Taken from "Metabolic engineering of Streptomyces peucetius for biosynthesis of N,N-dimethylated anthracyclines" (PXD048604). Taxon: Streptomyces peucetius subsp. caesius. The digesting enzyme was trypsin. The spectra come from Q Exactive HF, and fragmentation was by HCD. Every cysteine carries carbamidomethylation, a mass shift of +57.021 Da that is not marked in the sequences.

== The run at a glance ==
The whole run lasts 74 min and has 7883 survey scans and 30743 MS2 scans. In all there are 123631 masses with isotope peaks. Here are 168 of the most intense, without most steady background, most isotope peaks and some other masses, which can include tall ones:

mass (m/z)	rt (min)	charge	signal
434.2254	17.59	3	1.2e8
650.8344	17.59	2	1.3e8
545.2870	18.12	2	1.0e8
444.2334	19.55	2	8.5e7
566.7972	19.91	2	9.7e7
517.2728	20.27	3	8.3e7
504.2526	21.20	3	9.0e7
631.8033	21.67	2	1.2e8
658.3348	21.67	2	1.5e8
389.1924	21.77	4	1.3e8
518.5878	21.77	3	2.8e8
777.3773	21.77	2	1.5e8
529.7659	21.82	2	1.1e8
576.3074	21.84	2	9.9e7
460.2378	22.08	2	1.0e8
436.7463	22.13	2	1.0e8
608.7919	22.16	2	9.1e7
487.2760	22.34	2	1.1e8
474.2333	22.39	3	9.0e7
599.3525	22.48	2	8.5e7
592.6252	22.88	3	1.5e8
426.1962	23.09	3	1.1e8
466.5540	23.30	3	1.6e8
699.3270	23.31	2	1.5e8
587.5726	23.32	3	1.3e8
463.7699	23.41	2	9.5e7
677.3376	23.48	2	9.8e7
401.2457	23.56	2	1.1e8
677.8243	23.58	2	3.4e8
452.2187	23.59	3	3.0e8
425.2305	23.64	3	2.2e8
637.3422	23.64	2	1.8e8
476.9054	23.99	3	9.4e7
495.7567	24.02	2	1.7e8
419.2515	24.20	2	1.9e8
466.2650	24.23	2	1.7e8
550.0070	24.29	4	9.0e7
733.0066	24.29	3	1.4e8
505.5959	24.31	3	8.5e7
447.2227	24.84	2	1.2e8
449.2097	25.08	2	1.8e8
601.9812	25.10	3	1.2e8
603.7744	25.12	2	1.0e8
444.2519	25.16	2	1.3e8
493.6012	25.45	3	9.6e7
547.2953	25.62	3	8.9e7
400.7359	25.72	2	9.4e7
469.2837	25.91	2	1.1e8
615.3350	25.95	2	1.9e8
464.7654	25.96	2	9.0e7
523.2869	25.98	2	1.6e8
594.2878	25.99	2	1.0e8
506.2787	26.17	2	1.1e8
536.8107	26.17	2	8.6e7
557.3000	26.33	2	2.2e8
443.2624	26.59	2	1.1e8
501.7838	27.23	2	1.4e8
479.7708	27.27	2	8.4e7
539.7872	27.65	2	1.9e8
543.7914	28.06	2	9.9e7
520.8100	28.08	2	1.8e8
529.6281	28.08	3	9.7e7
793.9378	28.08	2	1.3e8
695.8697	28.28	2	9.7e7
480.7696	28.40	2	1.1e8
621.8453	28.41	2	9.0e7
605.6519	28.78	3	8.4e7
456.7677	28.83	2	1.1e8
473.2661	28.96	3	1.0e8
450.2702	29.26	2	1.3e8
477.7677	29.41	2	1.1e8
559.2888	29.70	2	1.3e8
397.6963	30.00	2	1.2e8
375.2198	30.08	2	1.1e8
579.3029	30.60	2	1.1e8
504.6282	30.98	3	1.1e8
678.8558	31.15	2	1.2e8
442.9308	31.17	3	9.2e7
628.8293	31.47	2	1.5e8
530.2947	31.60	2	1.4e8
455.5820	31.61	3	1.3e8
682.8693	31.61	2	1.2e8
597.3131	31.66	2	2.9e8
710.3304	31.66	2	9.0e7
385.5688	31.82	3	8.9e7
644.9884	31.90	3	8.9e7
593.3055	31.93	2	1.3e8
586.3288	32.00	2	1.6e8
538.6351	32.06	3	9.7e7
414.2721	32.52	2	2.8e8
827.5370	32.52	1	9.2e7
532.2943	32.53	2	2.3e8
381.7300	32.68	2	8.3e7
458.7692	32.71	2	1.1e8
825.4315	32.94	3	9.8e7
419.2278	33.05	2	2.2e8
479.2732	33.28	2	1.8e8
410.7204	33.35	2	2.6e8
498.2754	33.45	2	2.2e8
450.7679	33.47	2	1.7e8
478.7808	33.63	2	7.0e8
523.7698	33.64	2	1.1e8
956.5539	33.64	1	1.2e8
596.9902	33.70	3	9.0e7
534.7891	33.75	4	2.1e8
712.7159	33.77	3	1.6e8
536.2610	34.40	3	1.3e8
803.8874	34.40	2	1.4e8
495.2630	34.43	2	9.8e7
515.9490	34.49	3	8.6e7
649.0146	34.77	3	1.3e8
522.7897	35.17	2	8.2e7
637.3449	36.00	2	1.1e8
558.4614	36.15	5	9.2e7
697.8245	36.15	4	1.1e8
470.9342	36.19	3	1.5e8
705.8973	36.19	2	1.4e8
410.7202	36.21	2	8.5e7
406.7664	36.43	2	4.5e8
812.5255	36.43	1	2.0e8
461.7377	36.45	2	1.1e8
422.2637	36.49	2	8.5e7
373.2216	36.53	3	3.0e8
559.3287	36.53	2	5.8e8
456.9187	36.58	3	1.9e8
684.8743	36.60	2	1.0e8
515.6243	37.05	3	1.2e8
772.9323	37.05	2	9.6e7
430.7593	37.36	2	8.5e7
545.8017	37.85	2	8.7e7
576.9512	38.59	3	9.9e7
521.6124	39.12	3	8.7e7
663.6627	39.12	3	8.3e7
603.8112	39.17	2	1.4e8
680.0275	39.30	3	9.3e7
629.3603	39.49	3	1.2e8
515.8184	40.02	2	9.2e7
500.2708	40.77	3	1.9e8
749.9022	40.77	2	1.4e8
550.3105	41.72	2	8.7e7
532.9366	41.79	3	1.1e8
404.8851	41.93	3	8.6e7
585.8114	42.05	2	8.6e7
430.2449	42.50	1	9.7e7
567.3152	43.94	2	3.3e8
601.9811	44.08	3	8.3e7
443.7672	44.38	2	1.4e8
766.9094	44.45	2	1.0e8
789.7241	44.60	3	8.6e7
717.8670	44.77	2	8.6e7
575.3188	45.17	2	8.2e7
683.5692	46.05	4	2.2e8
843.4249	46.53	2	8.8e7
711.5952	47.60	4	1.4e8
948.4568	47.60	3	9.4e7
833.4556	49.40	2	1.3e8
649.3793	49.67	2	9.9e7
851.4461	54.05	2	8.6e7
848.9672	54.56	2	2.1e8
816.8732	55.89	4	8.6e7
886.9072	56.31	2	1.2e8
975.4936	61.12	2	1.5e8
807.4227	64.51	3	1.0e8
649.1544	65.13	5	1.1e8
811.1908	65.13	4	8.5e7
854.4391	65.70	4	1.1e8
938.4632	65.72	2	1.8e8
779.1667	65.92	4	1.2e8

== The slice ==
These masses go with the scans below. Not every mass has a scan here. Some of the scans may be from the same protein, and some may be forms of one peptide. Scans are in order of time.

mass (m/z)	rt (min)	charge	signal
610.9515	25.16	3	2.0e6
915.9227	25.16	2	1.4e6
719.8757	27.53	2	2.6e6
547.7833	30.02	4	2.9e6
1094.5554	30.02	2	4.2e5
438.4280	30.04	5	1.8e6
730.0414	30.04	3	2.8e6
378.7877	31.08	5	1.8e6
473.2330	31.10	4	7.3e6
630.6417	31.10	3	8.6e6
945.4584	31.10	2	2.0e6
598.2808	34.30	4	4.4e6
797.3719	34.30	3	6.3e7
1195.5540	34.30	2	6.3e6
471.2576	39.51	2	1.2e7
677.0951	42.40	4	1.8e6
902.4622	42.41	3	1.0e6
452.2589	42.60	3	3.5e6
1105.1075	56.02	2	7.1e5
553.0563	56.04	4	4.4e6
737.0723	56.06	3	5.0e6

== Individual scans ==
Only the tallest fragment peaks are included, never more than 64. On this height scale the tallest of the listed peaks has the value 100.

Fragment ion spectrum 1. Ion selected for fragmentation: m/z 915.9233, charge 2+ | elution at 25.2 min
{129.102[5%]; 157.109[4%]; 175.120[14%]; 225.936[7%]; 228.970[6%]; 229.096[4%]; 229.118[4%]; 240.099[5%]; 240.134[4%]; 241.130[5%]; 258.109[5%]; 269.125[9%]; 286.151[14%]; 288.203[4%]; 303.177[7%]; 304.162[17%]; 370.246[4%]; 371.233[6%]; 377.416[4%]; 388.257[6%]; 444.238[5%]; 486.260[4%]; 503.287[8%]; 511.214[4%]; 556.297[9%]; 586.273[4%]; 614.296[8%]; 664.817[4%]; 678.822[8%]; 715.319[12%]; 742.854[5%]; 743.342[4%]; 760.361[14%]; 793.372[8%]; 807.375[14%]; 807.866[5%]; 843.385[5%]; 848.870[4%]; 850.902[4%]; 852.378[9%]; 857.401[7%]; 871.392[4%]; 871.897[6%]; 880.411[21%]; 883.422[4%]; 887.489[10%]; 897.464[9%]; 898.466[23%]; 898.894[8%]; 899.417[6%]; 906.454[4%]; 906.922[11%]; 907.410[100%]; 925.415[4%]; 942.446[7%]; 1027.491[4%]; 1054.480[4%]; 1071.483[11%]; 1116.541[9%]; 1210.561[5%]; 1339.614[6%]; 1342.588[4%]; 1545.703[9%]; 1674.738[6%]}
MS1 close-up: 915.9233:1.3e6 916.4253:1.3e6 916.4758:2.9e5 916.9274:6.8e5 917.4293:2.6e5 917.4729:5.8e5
Interpreted peaks: 760.361 = y7 | 1116.541 = y10 | 1545.703 = y13 | 1674.738 = y14 | 286.151 = b2 | 586.273 = b4 | 715.319 = b5 | 843.385 = b6 | 942.446 = b7 | 1071.483 = b8 | 614.296 = b9²⁺ | 678.822 = b10²⁺ | 742.854 = b11²⁺ | 807.375 = b12²⁺ | 871.392 = b14²⁺ | 743.342 = y7-NH3 | 1342.588 = y12-NH3 | 269.125 = b2-NH3 | 925.415 = b7-NH3 | 1210.561 = b9-NH3 | 1339.614 = b10-NH3 | 444.238 = a3 | 906.922 = prec-H2O²⁺ | 907.410 = prec-NH3²⁺ | 229.118 = VE internal | 240.099 = EQ-H2O internal | 258.109 = EQ internal | 871.897 = b14²⁺ isotope
Sequence: REWNEQVEREQEGAA
Match confidence: almost certain

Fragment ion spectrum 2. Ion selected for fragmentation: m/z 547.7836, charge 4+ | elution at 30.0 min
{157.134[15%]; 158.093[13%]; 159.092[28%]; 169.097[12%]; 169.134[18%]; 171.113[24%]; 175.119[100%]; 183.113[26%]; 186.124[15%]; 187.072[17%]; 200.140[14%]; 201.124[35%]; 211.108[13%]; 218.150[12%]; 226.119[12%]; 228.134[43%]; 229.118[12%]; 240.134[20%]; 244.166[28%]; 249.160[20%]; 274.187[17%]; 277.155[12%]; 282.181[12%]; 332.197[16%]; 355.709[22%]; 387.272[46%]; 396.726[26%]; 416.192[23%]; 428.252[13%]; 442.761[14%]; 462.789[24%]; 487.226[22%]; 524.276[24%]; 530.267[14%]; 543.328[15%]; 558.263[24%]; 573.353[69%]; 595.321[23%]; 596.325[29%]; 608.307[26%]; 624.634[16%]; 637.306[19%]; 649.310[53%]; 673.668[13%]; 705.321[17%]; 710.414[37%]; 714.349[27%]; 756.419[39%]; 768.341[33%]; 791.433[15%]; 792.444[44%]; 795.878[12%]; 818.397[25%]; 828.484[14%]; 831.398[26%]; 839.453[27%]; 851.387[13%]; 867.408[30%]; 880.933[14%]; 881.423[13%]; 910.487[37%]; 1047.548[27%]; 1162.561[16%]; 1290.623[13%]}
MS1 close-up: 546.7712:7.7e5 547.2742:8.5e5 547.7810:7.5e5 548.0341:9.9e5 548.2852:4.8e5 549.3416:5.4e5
Interpreted peaks: 175.119 = y1 | 274.187 = y2 | 387.272 = y3 | 573.353 = y4 | 710.414 = y5 | 355.709 = y5²⁺ | 839.453 = y6 | 910.487 = y7 | 1047.548 = y8 | 524.276 = y8²⁺ | 1162.561 = y9 | 1290.623 = y10 | 714.349 = y11²⁺ | 795.878 = y12²⁺ | 831.398 = y13²⁺ | 880.933 = y14²⁺ | 171.113 = b2 | 428.252 = b4 | 158.093 = y1-NH3 | 637.306 = y10-NH3²⁺ | 282.181 = b3-NH3 | 201.124 = EV-CO internal | 211.108 = EV-H2O internal | 229.118 = EV internal | 159.092 = imm. W
Sequence: AVKEVAYHQDHAEHWLVR
Match confidence: almost certain

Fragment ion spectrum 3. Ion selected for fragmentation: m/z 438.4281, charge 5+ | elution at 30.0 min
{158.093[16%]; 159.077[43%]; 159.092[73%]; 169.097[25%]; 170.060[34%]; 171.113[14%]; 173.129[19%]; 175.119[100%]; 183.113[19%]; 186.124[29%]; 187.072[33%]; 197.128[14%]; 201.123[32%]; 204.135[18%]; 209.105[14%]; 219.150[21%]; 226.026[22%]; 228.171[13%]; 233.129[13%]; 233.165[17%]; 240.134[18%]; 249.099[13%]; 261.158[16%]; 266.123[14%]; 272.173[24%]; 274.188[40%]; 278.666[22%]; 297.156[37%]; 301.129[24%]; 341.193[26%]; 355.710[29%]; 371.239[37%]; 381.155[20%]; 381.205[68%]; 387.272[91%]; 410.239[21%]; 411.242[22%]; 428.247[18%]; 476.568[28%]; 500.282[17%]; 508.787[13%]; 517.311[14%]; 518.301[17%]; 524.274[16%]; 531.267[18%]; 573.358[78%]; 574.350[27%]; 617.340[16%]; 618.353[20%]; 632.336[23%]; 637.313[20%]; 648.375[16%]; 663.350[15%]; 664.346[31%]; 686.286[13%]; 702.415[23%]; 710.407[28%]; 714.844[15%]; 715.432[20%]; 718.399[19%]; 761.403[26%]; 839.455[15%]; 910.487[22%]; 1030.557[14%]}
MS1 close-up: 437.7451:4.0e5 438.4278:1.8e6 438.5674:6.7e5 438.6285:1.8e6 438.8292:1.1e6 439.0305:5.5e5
The same neutral mass as scan 2, at another charge and at about the same time. Shared peaks include that scan's y2, y3, y4, y5, y5²⁺, y6, y7 and y8²⁺.
Interpreted peaks: 175.119 = y1 | 274.188 = y2 | 387.272 = y3 | 573.358 = y4 | 710.407 = y5 | 355.710 = y5²⁺ | 839.455 = y6 | 910.487 = y7 | 524.274 = y8²⁺ | 476.568 = y11³⁺ | 171.113 = b2 | 428.247 = b4 | 158.093 = y1-NH3 | 278.666 = y4-NH3²⁺ | 637.313 = y10-NH3²⁺ | 410.239 = b4-H2O | 159.092 = imm. W
Sequence: AVKEVAYHQDHAEHWLVR
Match confidence: almost certain

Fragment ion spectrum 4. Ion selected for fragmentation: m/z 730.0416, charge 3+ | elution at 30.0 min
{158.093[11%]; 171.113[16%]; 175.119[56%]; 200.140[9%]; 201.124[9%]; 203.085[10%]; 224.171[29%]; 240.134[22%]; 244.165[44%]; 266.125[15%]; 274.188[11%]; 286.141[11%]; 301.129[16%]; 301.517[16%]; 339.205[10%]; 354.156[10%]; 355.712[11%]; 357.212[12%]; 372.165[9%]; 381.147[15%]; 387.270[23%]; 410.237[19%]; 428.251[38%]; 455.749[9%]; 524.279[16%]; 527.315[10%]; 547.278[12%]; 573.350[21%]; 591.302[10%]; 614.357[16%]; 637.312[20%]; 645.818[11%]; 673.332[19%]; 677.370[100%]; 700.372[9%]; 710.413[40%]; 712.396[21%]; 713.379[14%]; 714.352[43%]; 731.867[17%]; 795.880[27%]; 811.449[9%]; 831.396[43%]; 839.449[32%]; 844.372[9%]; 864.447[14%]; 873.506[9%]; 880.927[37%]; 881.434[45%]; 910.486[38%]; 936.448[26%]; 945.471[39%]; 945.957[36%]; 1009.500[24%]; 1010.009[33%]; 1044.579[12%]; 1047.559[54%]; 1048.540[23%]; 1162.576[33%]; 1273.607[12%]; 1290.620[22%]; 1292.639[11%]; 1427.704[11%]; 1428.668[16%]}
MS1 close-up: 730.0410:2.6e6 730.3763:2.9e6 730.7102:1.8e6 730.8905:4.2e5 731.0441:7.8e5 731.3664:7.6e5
The same neutral mass as scan 3, in a different charge state and at about the same time. The peaks in common include that scan's y2, y3, y4, y5, y5²⁺, y6, y7 and y8²⁺.
Interpreted peaks: 175.119 = y1 | 274.188 = y2 | 387.270 = y3 | 573.350 = y4 | 710.413 = y5 | 355.712 = y5²⁺ | 839.449 = y6 | 910.486 = y7 | 455.749 = y7²⁺ | 1047.559 = y8 | 524.279 = y8²⁺ | 1162.576 = y9 | 1290.620 = y10 | 645.818 = y10²⁺ | 1427.704 = y11 | 714.352 = y11²⁺ | 795.880 = y12²⁺ | 831.396 = y13²⁺ | 880.927 = y14²⁺ | 945.471 = y15²⁺ | 1009.500 = y16²⁺ | 171.113 = b2 | 428.251 = b4 | 527.315 = b5 | 158.093 = y1-NH3 | 1273.607 = y10-NH3 | 637.312 = y10-NH3²⁺ | 936.448 = y15-H2O²⁺ | 410.237 = b4-H2O | 881.434 = b8-NH3 | 266.125 = HQ internal | 301.129 = YH internal | 339.205 = VKE-H2O internal | 357.212 = VKE internal | 372.165 = AYH internal | 1010.009 = y16²⁺ isotope
Sequence: AVKEVAYHQDHAEHWLVR
Match confidence: almost certain

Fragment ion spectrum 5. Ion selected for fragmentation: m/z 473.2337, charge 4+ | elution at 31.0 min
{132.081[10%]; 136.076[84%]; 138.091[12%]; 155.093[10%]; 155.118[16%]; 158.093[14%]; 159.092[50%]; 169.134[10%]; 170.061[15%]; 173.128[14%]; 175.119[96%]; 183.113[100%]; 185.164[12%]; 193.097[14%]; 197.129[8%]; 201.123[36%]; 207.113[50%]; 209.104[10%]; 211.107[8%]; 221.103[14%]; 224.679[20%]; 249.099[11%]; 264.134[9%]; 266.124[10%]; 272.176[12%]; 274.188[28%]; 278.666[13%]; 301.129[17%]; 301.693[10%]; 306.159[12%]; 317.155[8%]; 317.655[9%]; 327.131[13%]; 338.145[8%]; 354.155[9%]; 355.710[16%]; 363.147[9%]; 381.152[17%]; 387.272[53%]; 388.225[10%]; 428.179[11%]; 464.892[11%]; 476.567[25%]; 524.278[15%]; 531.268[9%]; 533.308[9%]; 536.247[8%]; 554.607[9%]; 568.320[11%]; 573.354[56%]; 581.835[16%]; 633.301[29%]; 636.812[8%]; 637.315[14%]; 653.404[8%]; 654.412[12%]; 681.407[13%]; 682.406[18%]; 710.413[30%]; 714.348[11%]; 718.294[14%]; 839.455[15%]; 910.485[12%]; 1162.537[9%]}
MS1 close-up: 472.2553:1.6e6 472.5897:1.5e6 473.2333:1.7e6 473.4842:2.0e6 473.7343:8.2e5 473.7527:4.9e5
Relative to scan 4, the neutral mass is about 298.20 Da lighter. Shared peaks include scan 4's y3, y4, y5, y5²⁺, y6, y7, y8²⁺ and y11²⁺.
Interpreted peaks: 175.119 = y1 | 274.188 = y2 | 387.272 = y3 | 573.354 = y4 | 710.413 = y5 | 355.710 = y5²⁺ | 839.455 = y6 | 910.485 = y7 | 524.278 = y8²⁺ | 714.348 = y11²⁺ | 476.567 = y11³⁺ | 554.607 = y13³⁺ | 158.093 = y1-NH3 | 278.666 = y4-NH3²⁺ | 636.812 = y10-H2O²⁺ | 637.315 = y10-NH3²⁺ | 211.107 = b2-H2O | 201.123 = a2 | 209.104 = HA internal | 266.124 = HQ internal | 301.129 = YH internal | 338.145 = HAE internal | 381.152 = HQD internal | 136.076 = imm. Y | 159.092 = imm. W
Sequence: EVAYHQDHAEHWLVR
Match confidence: almost certain

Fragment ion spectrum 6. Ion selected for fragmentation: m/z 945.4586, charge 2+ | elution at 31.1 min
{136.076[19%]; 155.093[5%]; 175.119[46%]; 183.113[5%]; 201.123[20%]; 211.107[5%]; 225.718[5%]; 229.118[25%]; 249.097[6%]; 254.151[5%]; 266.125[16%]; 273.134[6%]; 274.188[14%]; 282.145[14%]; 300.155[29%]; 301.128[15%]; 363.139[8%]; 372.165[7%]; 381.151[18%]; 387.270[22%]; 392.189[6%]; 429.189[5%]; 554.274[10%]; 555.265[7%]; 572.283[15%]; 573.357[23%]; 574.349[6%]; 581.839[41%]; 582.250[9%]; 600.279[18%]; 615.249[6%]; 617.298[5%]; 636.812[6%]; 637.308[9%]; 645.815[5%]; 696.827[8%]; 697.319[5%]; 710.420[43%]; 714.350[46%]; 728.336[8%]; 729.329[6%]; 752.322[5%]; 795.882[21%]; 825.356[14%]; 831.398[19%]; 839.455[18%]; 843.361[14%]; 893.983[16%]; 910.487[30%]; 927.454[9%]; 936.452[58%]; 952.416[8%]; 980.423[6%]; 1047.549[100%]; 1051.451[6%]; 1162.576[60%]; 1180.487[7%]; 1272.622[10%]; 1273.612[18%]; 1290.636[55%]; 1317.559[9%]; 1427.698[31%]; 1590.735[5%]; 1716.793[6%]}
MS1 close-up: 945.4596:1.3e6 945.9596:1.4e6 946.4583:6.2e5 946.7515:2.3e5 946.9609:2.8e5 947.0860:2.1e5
The same neutral mass as scan 5, in a different charge state and at about the same time. Recurring here: scan 5's y1, y2, y3, y4, y6, y7 and y11²⁺.
Interpreted peaks: 175.119 = y1 | 274.188 = y2 | 387.270 = y3 | 573.357 = y4 | 839.455 = y6 | 910.487 = y7 | 1047.549 = y8 | 1162.576 = y9 | 1290.636 = y10 | 645.815 = y10²⁺ | 1427.698 = y11 | 714.350 = y11²⁺ | 1590.735 = y12 | 795.882 = y12²⁺ | 831.398 = y13²⁺ | 229.118 = b2 | 300.155 = b3 | 600.279 = b5 | 728.336 = b6 | 843.361 = b7 | 980.423 = b8 | 1051.451 = b9 | 1180.487 = b10 | 1317.559 = b11 | 752.322 = b12²⁺ | 1272.622 = y10-H2O | 1273.612 = y10-NH3 | 636.812 = y10-H2O²⁺ | 637.308 = y10-NH3²⁺ | 211.107 = b2-H2O | 282.145 = b3-H2O | 825.356 = b7-H2O | 582.250 = b10-NH3²⁺ | 201.123 = a2 | 572.283 = a5 | 936.452 = prec-H2O²⁺ | 266.125 = HQ internal | 273.134 = YH-CO internal | 301.128 = YH internal | 372.165 = AYH internal | 381.151 = HQD internal | 429.189 = YHQ internal | 136.076 = imm. Y
Sequence: EVAYHQDHAEHWLVR
Match confidence: almost certain

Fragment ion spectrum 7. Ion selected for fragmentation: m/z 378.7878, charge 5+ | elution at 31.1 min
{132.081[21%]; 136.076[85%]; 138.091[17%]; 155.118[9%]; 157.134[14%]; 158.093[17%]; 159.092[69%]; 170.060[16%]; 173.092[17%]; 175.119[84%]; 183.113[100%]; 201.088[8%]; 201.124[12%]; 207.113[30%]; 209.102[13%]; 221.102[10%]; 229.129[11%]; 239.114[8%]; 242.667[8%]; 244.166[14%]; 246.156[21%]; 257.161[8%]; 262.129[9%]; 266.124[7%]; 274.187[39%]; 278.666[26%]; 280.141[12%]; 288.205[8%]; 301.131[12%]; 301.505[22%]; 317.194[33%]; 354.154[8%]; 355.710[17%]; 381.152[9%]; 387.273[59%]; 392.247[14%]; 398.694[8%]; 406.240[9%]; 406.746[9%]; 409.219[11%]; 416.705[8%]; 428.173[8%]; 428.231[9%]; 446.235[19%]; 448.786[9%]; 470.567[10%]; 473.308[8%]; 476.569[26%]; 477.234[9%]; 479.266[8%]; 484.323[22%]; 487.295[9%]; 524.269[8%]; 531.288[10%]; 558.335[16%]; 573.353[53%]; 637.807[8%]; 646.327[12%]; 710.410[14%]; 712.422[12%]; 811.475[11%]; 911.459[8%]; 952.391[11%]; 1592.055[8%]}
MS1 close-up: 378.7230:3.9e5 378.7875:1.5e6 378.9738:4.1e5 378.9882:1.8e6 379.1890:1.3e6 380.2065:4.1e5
Same neutral mass as scan 6, in a different charge state and at about the same time. Shared peaks include scan 6's y1, y2, y3 and y4.
Interpreted peaks: 175.119 = y1 | 274.187 = y2 | 387.273 = y3 | 573.353 = y4 | 710.410 = y5 | 355.710 = y5²⁺ | 476.569 = y11³⁺ | 158.093 = y1-NH3 | 257.161 = y2-NH3 | 278.666 = y4-NH3²⁺ | 201.124 = a2 | 173.092 = AE-CO internal | 201.088 = AE internal | 209.102 = HA internal | 266.124 = HQ internal | 301.131 = YH internal | 381.152 = HQD internal | 136.076 = imm. Y | 159.092 = imm. W
Sequence: EVAYHQDHAEHWLVR
Match confidence: almost certain

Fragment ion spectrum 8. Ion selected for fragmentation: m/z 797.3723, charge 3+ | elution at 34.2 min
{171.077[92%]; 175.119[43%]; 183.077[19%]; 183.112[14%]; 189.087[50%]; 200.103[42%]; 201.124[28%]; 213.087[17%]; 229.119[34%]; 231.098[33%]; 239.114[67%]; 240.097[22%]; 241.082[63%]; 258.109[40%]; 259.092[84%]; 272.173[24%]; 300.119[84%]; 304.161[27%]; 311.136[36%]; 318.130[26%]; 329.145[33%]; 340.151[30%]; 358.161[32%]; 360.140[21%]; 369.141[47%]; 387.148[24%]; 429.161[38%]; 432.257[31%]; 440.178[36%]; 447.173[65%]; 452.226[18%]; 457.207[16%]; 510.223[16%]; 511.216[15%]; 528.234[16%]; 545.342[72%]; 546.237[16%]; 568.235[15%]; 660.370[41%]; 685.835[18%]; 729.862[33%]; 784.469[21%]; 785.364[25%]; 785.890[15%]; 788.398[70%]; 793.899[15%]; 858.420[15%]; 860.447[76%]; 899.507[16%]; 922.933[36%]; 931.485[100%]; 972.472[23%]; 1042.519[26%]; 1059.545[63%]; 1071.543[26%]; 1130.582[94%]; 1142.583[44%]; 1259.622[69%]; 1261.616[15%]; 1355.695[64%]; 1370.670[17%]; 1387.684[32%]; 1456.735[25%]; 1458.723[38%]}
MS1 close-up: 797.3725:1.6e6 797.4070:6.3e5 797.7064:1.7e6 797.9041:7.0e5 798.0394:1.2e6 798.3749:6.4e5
Interpreted peaks: 175.119 = y1 | 304.161 = y2 | 432.257 = y3 | 545.342 = y4 | 660.370 = y5 | 860.447 = y7 | 931.485 = y8 | 1059.545 = y9 | 1130.582 = y10 | 1259.622 = y11 | 1387.684 = y12 | 1458.723 = y13 | 729.862 = y13²⁺ | 793.899 = y14²⁺ | 858.420 = y15²⁺ | 922.933 = y16²⁺ | 972.472 = y17²⁺ | 189.087 = b2 | 318.130 = b3 | 447.173 = b4 | 546.237 = b5 | 1042.519 = y9-NH3 | 685.835 = y12-NH3²⁺ | 171.077 = b2-H2O | 300.119 = b3-H2O | 429.161 = b4-H2O | 528.234 = b5-H2O | 200.103 = QA internal | 201.124 = EV-CO internal | 213.087 = TE-H2O internal | 229.119 = EV internal | 231.098 = TE internal | 240.097 = EQ-H2O internal | 241.082 = EE-H2O internal | 258.109 = EQ internal | 259.092 = EE internal | 311.136 = EQA-H2O internal | 329.145 = EQA internal | 340.151 = EEV-H2O internal | 358.161 = EEV internal | 360.140 = TEE internal | 369.141 = EEQ-H2O internal | 387.148 = EEQ internal | 457.207 = EQAQ internal
Sequence: STEEVEEQAQEAQAAEDLKER
Match confidence: almost certain

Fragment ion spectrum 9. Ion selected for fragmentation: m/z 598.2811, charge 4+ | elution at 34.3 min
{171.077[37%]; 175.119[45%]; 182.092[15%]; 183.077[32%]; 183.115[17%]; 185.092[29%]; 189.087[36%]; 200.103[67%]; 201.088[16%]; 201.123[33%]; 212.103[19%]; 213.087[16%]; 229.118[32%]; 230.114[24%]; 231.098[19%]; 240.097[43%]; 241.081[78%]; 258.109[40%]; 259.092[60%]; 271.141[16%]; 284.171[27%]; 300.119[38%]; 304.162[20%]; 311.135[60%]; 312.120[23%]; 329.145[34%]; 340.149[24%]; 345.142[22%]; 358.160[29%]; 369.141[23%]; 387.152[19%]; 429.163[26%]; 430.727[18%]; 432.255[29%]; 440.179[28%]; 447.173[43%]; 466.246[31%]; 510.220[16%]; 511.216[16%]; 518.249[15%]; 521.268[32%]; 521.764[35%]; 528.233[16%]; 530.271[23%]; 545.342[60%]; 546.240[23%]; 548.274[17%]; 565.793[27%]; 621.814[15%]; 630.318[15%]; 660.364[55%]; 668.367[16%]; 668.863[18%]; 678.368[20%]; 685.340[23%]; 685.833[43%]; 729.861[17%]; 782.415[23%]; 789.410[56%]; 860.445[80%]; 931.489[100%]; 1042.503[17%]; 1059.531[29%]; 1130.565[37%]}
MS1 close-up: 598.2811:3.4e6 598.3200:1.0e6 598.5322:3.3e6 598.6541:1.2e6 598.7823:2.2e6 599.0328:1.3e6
Same neutral mass as scan 8, in a different charge state and at about the same time. Shared peaks include scan 8's y3, y4, y5, y7, y8, y9, y10 and y13²⁺.
Interpreted peaks: 175.119 = y1 | 304.162 = y2 | 432.255 = y3 | 545.342 = y4 | 660.364 = y5 | 789.410 = y6 | 860.445 = y7 | 430.727 = y7²⁺ | 931.489 = y8 | 466.246 = y8²⁺ | 1059.531 = y9 | 530.271 = y9²⁺ | 1130.565 = y10 | 565.793 = y10²⁺ | 630.318 = y11²⁺ | 729.861 = y13²⁺ | 189.087 = b2 | 447.173 = b4 | 546.240 = b5 | 1042.503 = y9-NH3 | 521.268 = y9-H2O²⁺ | 521.764 = y9-NH3²⁺ | 685.340 = y12-H2O²⁺ | 685.833 = y12-NH3²⁺ | 171.077 = b2-H2O | 300.119 = b3-H2O | 429.163 = b4-H2O | 528.233 = b5-H2O | 518.249 = a5 | 183.077 = EA-H2O internal | 200.103 = QA internal | 201.088 = EA internal | 201.123 = EV-CO internal | 213.087 = TE-H2O internal | 229.118 = EV internal | 230.114 = EQ-CO internal | 231.098 = TE internal | 240.097 = EQ-H2O internal | 241.081 = EE-H2O internal | 258.109 = EQ internal | 259.092 = EE internal | 271.141 = AQA internal | 311.135 = EQA-H2O internal | 329.145 = EQA internal | 340.149 = EEV-H2O internal | 358.160 = EEV internal | 369.141 = EEQ-H2O internal | 387.152 = EEQ internal
Sequence: STEEVEEQAQEAQAAEDLKER
Match confidence: almost certain

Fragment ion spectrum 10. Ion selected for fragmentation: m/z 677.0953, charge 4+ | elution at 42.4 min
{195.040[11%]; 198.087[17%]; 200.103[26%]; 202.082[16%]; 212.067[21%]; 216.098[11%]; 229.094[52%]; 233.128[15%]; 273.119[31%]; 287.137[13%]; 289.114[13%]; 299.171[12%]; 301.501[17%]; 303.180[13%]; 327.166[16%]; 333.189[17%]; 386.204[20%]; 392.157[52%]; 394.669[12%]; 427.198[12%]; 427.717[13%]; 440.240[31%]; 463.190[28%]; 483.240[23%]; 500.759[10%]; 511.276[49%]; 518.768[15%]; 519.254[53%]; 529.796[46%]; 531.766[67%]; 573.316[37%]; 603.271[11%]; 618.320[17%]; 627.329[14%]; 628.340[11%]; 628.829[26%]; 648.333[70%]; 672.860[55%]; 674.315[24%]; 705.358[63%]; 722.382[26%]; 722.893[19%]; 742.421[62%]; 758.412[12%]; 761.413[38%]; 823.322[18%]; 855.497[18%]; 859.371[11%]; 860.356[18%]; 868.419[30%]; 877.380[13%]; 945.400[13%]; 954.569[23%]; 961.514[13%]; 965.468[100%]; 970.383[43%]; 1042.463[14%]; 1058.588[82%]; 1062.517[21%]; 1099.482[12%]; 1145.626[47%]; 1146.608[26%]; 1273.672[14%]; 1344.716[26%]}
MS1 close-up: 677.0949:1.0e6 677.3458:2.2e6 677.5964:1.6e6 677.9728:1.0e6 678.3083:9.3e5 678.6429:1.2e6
Interpreted peaks: 303.180 = y2 | 440.240 = y3 | 511.276 = y4 | 648.333 = y5 | 761.413 = y6 | 961.514 = y8 | 1058.588 = y9 | 529.796 = y9²⁺ | 1145.626 = y10 | 573.316 = y10²⁺ | 1273.672 = y11 | 1344.716 = y12 | 672.860 = y12²⁺ | 722.382 = y13²⁺ | 229.094 = b2 | 392.157 = b3 | 463.190 = b4 | 877.380 = b8 | 628.340 = y11-H2O²⁺ | 628.829 = y11-NH3²⁺ | 212.067 = b2-NH3 | 859.371 = b8-H2O | 860.356 = b8-NH3 | 198.087 = NT-H2O internal | 200.103 = AQ internal | 202.082 = SN internal | 216.098 = NT internal | 273.119 = SNA internal | 287.137 = NTA internal | 299.171 = VAQ internal | 386.204 = ALSN internal
Sequence: NNYAQNTALSNAVAQSPSLLHAHQR
Match confidence: almost certain
Probable second peptide in the scan: YMHNYNFPPYSVGETGR (3+, m/z 677.97): 333.189 = y3 | 519.254 = y5 | 618.320 = y6 | 705.358 = y7 | 823.322 = b6 | 868.419 = y8 | 965.468 = y9 | 970.383 = b7 | 1062.517 = y10

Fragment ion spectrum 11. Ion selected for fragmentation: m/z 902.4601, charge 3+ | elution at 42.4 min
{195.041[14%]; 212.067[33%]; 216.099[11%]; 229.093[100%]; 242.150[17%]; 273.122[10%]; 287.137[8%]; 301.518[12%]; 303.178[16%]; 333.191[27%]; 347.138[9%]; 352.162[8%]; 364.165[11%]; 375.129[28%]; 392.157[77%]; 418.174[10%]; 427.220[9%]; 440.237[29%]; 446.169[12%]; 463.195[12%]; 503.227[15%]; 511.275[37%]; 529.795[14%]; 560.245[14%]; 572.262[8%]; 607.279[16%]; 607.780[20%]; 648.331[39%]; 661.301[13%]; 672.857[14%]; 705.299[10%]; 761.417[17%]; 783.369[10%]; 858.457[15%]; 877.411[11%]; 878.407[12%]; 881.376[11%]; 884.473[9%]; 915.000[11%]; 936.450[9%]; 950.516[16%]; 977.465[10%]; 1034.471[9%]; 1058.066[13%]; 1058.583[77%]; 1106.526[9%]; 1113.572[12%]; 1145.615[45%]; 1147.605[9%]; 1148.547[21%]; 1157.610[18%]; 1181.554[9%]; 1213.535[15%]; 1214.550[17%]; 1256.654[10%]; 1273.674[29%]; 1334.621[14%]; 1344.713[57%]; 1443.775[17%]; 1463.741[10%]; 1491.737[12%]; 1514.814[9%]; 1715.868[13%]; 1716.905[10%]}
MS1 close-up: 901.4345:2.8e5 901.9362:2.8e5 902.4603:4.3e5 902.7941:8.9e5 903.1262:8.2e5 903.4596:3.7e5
Same neutral mass as scan 10, in a different charge state and at about the same time. Recurring here: scan 10's y5, y6, y9, y9²⁺, y10, y11, y12 and y12²⁺.
Interpreted peaks: 303.178 = y2 | 440.237 = y3 | 511.275 = y4 | 648.331 = y5 | 761.417 = y6 | 1058.583 = y9 | 529.795 = y9²⁺ | 1145.615 = y10 | 1273.674 = y11 | 1344.713 = y12 | 672.857 = y12²⁺ | 1443.775 = y13 | 1514.814 = y14 | 1715.868 = y16 | 858.457 = y16²⁺ | 915.000 = y17²⁺ | 950.516 = y18²⁺ | 1058.066 = y20²⁺ | 1157.610 = y22²⁺ | 229.093 = b2 | 392.157 = b3 | 463.195 = b4 | 705.299 = b6 | 1256.654 = y11-NH3 | 1113.572 = y21-NH3²⁺ | 212.067 = b2-NH3 | 375.129 = b3-NH3 | 446.169 = b4-NH3 | 364.165 = a3 | 216.099 = NT internal | 242.150 = AVA internal | 273.122 = SNA internal | 287.137 = NTA internal
Sequence: NNYAQNTALSNAVAQSPSLLHAHQR
Match confidence: almost certain

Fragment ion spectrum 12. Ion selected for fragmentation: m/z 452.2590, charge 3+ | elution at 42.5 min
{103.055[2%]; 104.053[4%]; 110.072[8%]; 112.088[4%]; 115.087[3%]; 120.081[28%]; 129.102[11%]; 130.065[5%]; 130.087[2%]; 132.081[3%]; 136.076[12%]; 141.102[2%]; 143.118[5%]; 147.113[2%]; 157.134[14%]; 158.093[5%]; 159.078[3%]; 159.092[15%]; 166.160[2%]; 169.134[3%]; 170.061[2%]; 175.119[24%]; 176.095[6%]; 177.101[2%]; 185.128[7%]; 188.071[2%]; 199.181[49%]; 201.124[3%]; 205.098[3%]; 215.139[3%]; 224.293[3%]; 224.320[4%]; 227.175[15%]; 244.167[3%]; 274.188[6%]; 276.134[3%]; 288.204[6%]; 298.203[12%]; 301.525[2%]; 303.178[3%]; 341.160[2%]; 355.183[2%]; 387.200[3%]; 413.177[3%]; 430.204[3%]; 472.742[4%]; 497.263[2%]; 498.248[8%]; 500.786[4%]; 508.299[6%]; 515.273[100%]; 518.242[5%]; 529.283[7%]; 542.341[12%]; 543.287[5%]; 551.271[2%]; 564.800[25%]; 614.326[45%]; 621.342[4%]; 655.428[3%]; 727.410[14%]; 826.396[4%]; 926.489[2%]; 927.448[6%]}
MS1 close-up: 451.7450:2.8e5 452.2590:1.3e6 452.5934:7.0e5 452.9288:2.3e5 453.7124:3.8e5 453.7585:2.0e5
Interpreted peaks: 175.119 = y1 | 515.273 = y4 | 472.742 = y8²⁺ | 529.283 = y9²⁺ | 564.800 = y10²⁺ | 621.342 = y11²⁺ | 227.175 = b2 | 158.093 = y1-NH3 | 497.263 = y4-H2O | 498.248 = y4-NH3 | 826.396 = y7-NH3 | 927.448 = y8-NH3 | 199.181 = a2 | 157.134 = LA-CO internal | 159.078 = TG internal | 185.128 = LA internal | 215.139 = LT internal | 341.160 = PGW internal | 430.204 = TGRD internal | 112.088 = imm. R-NH3 | 159.092 = imm. W
Sequence: LLALTGRDPGWR
Match confidence: almost certain

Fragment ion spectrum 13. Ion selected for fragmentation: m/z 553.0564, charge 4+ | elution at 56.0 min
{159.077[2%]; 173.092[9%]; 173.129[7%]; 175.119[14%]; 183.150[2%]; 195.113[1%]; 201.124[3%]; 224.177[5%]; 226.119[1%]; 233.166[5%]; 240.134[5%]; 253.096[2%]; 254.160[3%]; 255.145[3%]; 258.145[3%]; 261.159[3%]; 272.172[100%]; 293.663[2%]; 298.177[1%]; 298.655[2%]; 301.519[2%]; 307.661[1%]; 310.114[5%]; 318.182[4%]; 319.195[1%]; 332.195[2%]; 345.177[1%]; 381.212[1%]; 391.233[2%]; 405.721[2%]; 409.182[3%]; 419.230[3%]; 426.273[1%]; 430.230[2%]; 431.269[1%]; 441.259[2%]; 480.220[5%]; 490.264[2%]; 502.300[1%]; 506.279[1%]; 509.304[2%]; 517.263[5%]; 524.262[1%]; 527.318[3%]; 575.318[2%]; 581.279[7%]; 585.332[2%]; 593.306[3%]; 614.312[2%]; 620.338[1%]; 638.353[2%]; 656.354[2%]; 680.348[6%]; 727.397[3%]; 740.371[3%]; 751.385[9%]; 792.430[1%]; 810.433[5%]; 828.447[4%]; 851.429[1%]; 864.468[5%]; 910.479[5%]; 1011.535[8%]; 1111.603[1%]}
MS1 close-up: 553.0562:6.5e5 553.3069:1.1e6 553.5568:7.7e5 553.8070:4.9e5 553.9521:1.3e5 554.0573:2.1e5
Interpreted peaks: 175.119 = y1 | 272.172 = y2 | 524.262 = y4 | 581.279 = y5 | 680.348 = y6 | 751.385 = y7 | 864.468 = y8 | 1011.535 = y9 | 173.092 = b2 | 430.230 = b4 | 517.263 = b5 | 614.312 = b6 | 307.661 = b6²⁺ | 727.397 = b7 | 828.447 = b8 | 254.160 = y2-H2O | 255.145 = y2-NH3 | 298.655 = b6-H2O²⁺ | 810.433 = b8-H2O | 405.721 = b8-H2O²⁺ | 159.077 = TG internal | 173.129 = TV-CO internal | 201.124 = TV internal | 233.166 = LF-CO internal | 240.134 = EK-H2O internal | 258.145 = EK internal | 261.159 = LF internal | 298.177 = SPL internal | 310.114 = GHD internal | 318.182 = GLF internal | 332.195 = FIA internal | 345.177 = EKS internal | 409.182 = VGHD internal | 419.230 = TGLF internal | 426.273 = KSPL internal | 431.269 = GLFI internal
Sequence: TAEKSPLTVTGLFIAVGHDPR
Match confidence: almost certain

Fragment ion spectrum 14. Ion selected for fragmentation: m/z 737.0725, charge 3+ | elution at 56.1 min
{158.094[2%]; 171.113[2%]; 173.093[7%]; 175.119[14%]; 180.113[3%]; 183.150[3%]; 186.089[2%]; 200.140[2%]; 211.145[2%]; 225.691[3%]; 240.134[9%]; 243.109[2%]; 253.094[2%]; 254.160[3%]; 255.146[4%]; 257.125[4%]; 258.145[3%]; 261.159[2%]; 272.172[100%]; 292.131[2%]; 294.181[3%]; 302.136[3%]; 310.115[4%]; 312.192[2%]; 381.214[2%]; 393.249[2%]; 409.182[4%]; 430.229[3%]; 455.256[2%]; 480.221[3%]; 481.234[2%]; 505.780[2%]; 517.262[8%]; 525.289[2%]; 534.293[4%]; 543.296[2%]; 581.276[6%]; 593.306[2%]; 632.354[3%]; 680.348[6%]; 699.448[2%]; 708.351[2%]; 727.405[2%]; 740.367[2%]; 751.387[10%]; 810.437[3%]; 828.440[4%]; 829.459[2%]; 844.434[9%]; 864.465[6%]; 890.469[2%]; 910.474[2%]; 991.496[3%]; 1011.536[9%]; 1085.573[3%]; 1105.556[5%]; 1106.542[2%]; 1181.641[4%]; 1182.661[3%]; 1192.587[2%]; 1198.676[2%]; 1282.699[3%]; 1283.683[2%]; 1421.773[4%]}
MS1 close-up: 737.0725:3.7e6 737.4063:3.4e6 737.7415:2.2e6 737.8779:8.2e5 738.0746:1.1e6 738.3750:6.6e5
The same neutral mass as scan 13, at another charge and at about the same time. Shared peaks include that scan's b8, y1, y2, y5, y6, y7, y8 and y9.
Interpreted peaks: 175.119 = y1 | 272.172 = y2 | 581.276 = y5 | 680.348 = y6 | 751.387 = y7 | 864.465 = y8 | 1011.536 = y9 | 1181.641 = y11 | 1282.699 = y12 | 173.093 = b2 | 302.136 = b3 | 430.229 = b4 | 517.262 = b5 | 727.405 = b7 | 828.440 = b8 | 1085.573 = b11 | 543.296 = b11²⁺ | 1198.676 = b12 | 158.094 = y1-NH3 | 254.160 = y2-H2O | 255.146 = y2-NH3 | 810.437 = b8-H2O | 910.474 = b9-NH3 | 455.256 = b9-H2O²⁺ | 505.780 = b10-H2O²⁺ | 534.293 = b11-H2O²⁺ | 171.113 = GL internal | 183.150 = PL-CO internal | 211.145 = PL internal | 240.134 = EK-H2O internal | 253.094 = HD internal | 258.145 = EK internal | 261.159 = LF internal | 294.181 = PLT-H2O internal | 310.115 = GHD internal | 312.192 = PLT internal | 409.182 = VGHD internal
Sequence: TAEKSPLTVTGLFIAVGHDPR
Match confidence: almost certain

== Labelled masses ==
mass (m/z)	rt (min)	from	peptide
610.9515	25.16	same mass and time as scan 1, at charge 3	REWNEQVEREQEGAA
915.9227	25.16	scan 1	REWNEQVEREQEGAA
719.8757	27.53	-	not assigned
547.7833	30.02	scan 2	AVKEVAYHQDHAEHWLVR
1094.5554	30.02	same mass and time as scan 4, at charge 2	AVKEVAYHQDHAEHWLVR
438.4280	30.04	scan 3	AVKEVAYHQDHAEHWLVR
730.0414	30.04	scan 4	AVKEVAYHQDHAEHWLVR
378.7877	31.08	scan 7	EVAYHQDHAEHWLVR
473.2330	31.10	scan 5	EVAYHQDHAEHWLVR
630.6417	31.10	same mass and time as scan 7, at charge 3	EVAYHQDHAEHWLVR
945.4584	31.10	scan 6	EVAYHQDHAEHWLVR
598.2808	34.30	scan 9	STEEVEEQAQEAQAAEDLKER
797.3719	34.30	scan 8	STEEVEEQAQEAQAAEDLKER
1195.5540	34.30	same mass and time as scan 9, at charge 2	STEEVEEQAQEAQAAEDLKER
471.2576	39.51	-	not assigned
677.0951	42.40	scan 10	NNYAQNTALSNAVAQSPSLLHAHQR
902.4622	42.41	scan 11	NNYAQNTALSNAVAQSPSLLHAHQR
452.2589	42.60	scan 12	LLALTGRDPGWR
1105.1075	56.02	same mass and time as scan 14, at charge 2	TAEKSPLTVTGLFIAVGHDPR
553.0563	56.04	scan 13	TAEKSPLTVTGLFIAVGHDPR
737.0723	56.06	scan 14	TAEKSPLTVTGLFIAVGHDPR